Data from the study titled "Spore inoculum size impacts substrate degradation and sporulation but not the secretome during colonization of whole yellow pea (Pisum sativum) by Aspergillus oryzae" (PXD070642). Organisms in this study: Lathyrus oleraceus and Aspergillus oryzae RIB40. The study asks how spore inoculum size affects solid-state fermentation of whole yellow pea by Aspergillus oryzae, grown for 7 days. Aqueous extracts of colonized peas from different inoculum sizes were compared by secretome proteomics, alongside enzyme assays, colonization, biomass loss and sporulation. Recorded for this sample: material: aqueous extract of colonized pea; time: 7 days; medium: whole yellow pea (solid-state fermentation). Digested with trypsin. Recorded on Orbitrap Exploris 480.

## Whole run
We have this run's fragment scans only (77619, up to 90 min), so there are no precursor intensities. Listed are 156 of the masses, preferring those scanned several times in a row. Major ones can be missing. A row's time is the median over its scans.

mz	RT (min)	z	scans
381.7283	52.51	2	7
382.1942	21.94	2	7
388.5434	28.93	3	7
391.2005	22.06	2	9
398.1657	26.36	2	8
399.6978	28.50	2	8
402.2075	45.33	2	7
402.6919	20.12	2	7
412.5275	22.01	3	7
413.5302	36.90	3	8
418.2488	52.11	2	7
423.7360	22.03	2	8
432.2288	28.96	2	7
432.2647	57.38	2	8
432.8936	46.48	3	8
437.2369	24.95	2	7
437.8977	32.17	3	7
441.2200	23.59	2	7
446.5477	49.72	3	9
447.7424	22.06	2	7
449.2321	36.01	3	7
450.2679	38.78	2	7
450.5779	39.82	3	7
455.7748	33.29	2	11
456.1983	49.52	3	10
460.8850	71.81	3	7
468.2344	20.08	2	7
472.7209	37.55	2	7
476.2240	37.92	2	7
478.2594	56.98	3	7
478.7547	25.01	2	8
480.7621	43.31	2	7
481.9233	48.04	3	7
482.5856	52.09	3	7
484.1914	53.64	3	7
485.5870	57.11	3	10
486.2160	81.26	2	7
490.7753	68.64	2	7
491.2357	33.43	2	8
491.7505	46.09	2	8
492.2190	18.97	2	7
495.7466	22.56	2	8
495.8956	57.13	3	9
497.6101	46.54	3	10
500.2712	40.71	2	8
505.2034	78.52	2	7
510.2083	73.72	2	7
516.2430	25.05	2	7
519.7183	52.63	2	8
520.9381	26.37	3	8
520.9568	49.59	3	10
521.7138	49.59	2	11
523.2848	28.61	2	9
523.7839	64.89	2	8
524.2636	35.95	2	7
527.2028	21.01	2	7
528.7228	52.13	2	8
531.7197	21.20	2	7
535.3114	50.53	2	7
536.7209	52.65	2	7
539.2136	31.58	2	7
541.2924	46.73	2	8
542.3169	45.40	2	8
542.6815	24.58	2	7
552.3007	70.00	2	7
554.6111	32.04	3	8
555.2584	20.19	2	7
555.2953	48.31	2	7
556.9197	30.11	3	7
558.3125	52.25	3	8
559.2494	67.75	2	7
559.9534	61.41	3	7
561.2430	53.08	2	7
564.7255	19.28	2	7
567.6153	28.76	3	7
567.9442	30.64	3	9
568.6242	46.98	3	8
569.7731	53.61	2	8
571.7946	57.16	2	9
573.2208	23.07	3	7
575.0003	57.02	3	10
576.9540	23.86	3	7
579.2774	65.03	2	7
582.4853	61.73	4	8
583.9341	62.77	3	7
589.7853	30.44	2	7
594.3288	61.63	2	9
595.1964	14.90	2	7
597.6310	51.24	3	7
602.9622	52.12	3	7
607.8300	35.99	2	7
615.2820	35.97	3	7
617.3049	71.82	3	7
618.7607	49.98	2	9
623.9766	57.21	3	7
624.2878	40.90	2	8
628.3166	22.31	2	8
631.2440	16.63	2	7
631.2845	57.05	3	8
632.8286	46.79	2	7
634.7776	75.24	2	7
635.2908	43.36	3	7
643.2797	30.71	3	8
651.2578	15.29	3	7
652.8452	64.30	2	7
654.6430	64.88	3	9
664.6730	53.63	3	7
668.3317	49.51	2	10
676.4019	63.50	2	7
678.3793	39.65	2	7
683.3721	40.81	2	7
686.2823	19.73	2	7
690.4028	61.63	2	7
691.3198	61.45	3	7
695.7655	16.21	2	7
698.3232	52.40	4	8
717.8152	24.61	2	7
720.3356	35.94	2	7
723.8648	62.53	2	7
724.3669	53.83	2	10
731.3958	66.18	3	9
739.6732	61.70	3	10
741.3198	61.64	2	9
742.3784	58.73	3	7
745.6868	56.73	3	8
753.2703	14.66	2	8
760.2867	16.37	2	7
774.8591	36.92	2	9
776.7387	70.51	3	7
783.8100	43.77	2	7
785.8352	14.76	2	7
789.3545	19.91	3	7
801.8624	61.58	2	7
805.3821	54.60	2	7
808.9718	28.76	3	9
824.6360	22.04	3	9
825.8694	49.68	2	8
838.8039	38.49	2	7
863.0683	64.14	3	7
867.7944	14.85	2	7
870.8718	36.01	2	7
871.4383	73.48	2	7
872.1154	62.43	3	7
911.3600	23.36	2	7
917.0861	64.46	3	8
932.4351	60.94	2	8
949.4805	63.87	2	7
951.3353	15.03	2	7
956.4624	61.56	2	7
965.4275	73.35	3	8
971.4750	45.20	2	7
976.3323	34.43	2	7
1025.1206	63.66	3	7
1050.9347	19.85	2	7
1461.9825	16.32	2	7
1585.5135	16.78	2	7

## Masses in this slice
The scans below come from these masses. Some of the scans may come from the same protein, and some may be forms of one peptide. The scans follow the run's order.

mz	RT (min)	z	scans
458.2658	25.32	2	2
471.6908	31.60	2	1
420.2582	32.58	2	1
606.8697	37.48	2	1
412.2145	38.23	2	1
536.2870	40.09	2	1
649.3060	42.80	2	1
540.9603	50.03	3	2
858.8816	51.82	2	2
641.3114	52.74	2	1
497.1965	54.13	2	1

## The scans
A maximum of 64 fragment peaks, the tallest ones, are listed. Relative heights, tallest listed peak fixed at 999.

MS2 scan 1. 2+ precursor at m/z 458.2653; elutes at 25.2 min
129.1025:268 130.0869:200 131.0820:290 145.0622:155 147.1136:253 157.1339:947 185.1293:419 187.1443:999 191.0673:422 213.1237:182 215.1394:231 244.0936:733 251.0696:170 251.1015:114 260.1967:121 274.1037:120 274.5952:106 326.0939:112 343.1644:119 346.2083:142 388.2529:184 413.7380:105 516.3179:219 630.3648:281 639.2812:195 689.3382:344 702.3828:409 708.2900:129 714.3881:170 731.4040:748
Peptide matches:
#1 ALTNGAGAIK, probability 99%
Matched peaks:
  147.1136 y1
  260.1967 y2
  388.2529 y4
  516.3179 y6
  630.3648 y7
  731.4040 y8
  185.1293 b2
  129.1025 y1-H2O
  130.0869 y1-NH3
  714.3881 y8-NH3
  413.7380 y9-H2O²⁺
  157.1339 a2
  187.1443 internal LT-CO
  215.1394 internal LT

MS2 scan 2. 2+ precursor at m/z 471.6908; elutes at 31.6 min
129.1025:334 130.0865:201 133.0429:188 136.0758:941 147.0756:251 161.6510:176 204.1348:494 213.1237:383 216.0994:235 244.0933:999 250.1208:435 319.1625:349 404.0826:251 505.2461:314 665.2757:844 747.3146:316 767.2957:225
Peptide matches:
#1 NYC[Carbamidomethyl]WDGK, probability 95%
Matched peaks:
  204.1348 y2
  319.1625 y3
  505.2461 y4
  665.2757 y5
  129.1025 y1-H2O
  130.0865 y1-NH3
  250.1208 a2
  133.0429 imm. C(cam)
  136.0758 imm. Y

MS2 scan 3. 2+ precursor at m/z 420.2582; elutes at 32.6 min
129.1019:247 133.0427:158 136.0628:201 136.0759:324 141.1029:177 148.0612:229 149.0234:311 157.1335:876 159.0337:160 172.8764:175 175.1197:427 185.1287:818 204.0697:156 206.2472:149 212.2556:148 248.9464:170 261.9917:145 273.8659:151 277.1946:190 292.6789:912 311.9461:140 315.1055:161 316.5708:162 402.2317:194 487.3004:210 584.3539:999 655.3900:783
Peptide matches:
#1 AIAPQLAR, probability 75%
Matched peaks:
  175.1197 y1
  487.3004 y4
  584.3539 y5
  292.6789 y5²⁺
  655.3900 y6
  185.1287 b2
  157.1335 a2

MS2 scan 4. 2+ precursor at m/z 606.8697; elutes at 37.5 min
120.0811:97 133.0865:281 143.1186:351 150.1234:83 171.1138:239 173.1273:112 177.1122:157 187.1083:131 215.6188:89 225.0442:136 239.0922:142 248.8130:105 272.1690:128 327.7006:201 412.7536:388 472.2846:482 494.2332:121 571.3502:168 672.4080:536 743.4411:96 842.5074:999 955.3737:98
Peptide matches: not identified

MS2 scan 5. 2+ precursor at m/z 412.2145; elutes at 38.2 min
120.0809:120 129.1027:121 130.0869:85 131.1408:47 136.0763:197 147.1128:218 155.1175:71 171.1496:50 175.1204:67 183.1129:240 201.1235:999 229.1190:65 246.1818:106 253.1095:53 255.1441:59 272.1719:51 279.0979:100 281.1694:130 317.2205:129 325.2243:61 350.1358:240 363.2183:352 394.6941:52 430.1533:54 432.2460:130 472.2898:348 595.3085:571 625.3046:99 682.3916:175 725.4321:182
Peptide matches:
#1 DLYDAVK, probability 95%
Matched peaks:
  147.1128 y1
  246.1818 y2
  317.2205 y3
  432.2460 y4
  595.3085 y5
  229.1190 b2
  129.1027 y1-H2O
  130.0869 y1-NH3
  201.1235 a2
  279.0979 internal YD
  350.1358 internal YDA
  136.0763 imm. Y

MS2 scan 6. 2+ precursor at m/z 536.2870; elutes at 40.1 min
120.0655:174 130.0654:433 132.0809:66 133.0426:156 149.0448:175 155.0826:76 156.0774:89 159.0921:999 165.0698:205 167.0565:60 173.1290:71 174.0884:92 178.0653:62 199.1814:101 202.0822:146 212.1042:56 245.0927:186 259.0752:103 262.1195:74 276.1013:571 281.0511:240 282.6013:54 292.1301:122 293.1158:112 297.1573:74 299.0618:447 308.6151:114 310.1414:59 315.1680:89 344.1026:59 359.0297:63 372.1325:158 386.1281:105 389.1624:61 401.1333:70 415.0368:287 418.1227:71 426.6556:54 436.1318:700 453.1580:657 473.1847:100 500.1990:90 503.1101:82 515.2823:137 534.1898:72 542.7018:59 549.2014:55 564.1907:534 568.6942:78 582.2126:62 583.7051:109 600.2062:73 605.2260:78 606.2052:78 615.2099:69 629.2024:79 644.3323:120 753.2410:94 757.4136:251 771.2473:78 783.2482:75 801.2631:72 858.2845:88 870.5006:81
Peptide matches:
#1 NSILEGPDVK, probability 90%
Matched peaks:
  515.2823 y5
  644.3323 y6
  757.4136 y7
  870.5006 y8
  202.0822 b2
  315.1680 b3
  297.1573 b3-H2O
  174.0884 a2

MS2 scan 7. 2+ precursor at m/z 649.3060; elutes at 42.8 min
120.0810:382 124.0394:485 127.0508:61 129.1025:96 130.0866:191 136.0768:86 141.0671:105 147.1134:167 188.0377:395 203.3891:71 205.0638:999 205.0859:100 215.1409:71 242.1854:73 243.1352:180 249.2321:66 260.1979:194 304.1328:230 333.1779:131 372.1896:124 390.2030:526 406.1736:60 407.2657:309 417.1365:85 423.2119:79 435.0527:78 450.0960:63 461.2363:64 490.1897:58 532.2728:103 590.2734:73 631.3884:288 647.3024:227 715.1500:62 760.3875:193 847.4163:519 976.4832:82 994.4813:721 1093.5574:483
Peptide matches:
#1 GM[Oxidation]VFSIDAQGEK, probability 99%
Matched peaks:
  147.1134 y1
  333.1779 y3
  461.2363 y4
  532.2728 y5
  647.3024 y6
  760.3875 y7
  847.4163 y8
  994.4813 y9
  1093.5574 y10
  205.0638 b2
  304.1328 b3
  129.1025 y1-H2O
  130.0866 y1-NH3
  976.4832 y9-H2O
  141.0671 b2-CH4SO
  120.0810 imm. F

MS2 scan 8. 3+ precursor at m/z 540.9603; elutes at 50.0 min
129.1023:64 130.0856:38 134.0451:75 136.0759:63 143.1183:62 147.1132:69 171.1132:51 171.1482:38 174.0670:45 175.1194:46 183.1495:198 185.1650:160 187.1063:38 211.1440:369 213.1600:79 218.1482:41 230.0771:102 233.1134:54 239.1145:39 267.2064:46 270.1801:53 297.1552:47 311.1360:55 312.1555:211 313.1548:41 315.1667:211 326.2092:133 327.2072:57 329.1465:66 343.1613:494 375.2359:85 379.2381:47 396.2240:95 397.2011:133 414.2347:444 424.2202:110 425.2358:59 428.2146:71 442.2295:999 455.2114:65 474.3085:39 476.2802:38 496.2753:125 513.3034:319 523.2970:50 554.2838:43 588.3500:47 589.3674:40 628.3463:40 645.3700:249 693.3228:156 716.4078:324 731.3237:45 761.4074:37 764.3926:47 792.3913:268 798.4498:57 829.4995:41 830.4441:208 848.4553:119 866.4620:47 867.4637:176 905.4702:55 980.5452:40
Peptide matches:
#1 THPEIDVIAGNVVTR, probability 99%
Matched peaks:
  175.1194 y1
  375.2359 y3
  474.3085 y4
  588.3500 y5
  645.3700 y6
  716.4078 y7
  829.4995 y8
  239.1145 b2
  693.3228 b6
  792.3913 b7
  905.4702 b8
  628.3463 y6-NH3
  764.3926 a7

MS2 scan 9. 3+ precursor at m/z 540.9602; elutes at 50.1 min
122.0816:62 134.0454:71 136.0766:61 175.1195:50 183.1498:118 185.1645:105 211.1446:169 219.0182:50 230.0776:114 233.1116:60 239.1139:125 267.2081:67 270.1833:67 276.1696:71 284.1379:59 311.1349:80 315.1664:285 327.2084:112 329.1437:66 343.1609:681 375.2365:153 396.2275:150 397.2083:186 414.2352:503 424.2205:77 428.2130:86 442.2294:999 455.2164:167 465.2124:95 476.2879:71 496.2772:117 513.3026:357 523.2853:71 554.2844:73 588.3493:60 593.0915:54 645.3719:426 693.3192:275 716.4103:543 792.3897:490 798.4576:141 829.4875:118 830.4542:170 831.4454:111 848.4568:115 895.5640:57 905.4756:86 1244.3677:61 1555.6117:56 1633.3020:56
The same precursor as scan 8 and at about the same time. Shared peaks include scan 8's b7, b8, y1, y3, y5, y6, y7 and y8.
Peptide matches:
#1 THPEIDVIAGNVVTR, probability 99%
Matched peaks:
  175.1195 y1
  276.1696 y2
  375.2365 y3
  588.3493 y5
  645.3719 y6
  716.4103 y7
  829.4875 y8
  239.1139 b2
  465.2124 b4
  233.1116 b4²⁺
  693.3192 b6
  792.3897 b7
  905.4756 b8
  414.2352 internal NVVT
  455.2164 internal PEID
  554.2844 internal PEIDV

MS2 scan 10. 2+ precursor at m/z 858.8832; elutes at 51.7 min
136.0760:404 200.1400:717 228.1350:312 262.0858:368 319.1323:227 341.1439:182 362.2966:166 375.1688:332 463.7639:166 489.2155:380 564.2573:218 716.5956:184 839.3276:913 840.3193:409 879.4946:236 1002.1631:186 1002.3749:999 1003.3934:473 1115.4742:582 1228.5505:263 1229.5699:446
Peptide matches:
#1 NINM[Oxidation]LLYGTDDC[Carbamidomethyl]SGK, probability 90%
Matched peaks:
  839.3276 y8
  1002.3749 y9
  1115.4742 y10
  1228.5505 y11
  228.1350 b2
  489.2155 b4
  200.1400 a2
  262.0858 internal NM[Oxidation]
  375.1688 internal INM[Oxidation]
  136.0760 imm. Y

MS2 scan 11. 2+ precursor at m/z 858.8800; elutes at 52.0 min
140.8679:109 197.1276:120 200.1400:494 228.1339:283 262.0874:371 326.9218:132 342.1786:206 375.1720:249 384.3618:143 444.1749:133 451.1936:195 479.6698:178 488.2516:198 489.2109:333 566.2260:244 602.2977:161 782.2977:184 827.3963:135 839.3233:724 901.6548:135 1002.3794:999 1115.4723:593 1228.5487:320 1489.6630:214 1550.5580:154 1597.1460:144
The same precursor as scan 10 and at about the same time. The peaks in common include that scan's b2, b4, y8, y9, y10 and y11.
Peptide matches:
#1 NINM[Oxidation]LLYGTDDC[Carbamidomethyl]SGK, probability 99%
Matched peaks:
  451.1936 y4
  566.2260 y5
  782.2977 y7
  839.3233 y8
  1002.3794 y9
  1115.4723 y10
  1228.5487 y11
  228.1339 b2
  342.1786 b3
  489.2109 b4
  602.2977 b5
  200.1400 a2
  262.0874 internal NM[Oxidation]
  375.1720 internal INM[Oxidation]
  488.2516 internal INM[Oxidation]L

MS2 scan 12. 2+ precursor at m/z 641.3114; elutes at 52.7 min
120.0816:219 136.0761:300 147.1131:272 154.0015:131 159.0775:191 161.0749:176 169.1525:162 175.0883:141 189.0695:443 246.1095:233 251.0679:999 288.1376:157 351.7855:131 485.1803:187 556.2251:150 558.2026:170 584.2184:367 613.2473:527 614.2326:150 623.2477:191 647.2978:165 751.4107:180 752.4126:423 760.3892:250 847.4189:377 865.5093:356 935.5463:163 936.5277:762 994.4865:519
Compared with scan 7, the neutral mass is about 15.99 Da lighter. The peaks in common include that scan's y1, y6, y7, y8 and y9. Moved by the same mass: scan 7's b2 to 189.0695, b3 to 288.1376.
Peptide matches:
#1 GMVFSIDAQGEK, probability 99%
Matched peaks:
  147.1131 y1
  647.2978 y6
  760.3892 y7
  847.4189 y8
  994.4865 y9
  189.0695 b2
  288.1376 b3
  161.0749 a2
  120.0816 imm. F

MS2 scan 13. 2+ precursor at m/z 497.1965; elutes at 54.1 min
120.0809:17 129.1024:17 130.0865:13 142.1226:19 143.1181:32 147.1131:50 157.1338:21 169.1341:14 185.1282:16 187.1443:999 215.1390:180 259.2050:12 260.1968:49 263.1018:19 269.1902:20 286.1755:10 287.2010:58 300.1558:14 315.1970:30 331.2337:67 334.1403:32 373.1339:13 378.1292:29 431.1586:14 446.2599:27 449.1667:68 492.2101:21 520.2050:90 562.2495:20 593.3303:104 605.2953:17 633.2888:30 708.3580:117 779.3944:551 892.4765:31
Peptide matches: no reliable match
A peptide near this m/z would explain some peaks: TLADFDALK, charge 2, m/z 497.26; its peaks: y1 147.1131, b2 215.1390, y2 260.1968, b3 286.1755, y3 331.2337, y4 446.2599, y5 593.3303, y6 708.3580, y7 779.3944, y8 892.4765

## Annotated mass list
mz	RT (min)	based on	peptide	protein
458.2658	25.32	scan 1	ALTNGAGAIK	Lysophospholipase (Q2U8D2)
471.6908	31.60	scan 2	NYC[Carbamidomethyl]WDGK	Lysophospholipase (Q2U8D2)
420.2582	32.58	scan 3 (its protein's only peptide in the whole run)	AIAPQLAR (uncertain)	Thioredoxin (Q2UE97), if the peptide is right (rests on one peptide)
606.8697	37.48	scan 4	unknown	-
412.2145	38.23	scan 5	DLYDAVK	Lysophospholipase (Q2U8D2)
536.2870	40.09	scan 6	NSILEGPDVK	Lysophospholipase (Q2U8D2)
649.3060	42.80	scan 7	GM[Oxidation]VFSIDAQGEK	DNA, SC009 (Q2UV57)
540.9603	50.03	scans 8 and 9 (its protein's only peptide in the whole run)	THPEIDVIAGNVVTR	Inosine-5'-monophosphate dehydrogenase (Q2U6I3) (rests on one peptide)
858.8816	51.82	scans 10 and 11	NINM[Oxidation]LLYGTDDC[Carbamidomethyl]SGK	DNA, SC009 (Q2UV57)
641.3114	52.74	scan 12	GMVFSIDAQGEK	DNA, SC009 (Q2UV57)
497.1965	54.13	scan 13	unknown	-

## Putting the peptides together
- Scans 1, 2, 5 and 6: 4 peptides of Lysophospholipase (AO090701000473, Q2U8D2). These scans cover residues 113-122, 182-191, 204-210 and 577-583 of its 627 residues.
- Scans 7, 10, 11 and 12: 2 peptides of DNA, SC009 (AO090009000036, Q2UV57). These scans cover residues 53-79 of its 195 residues.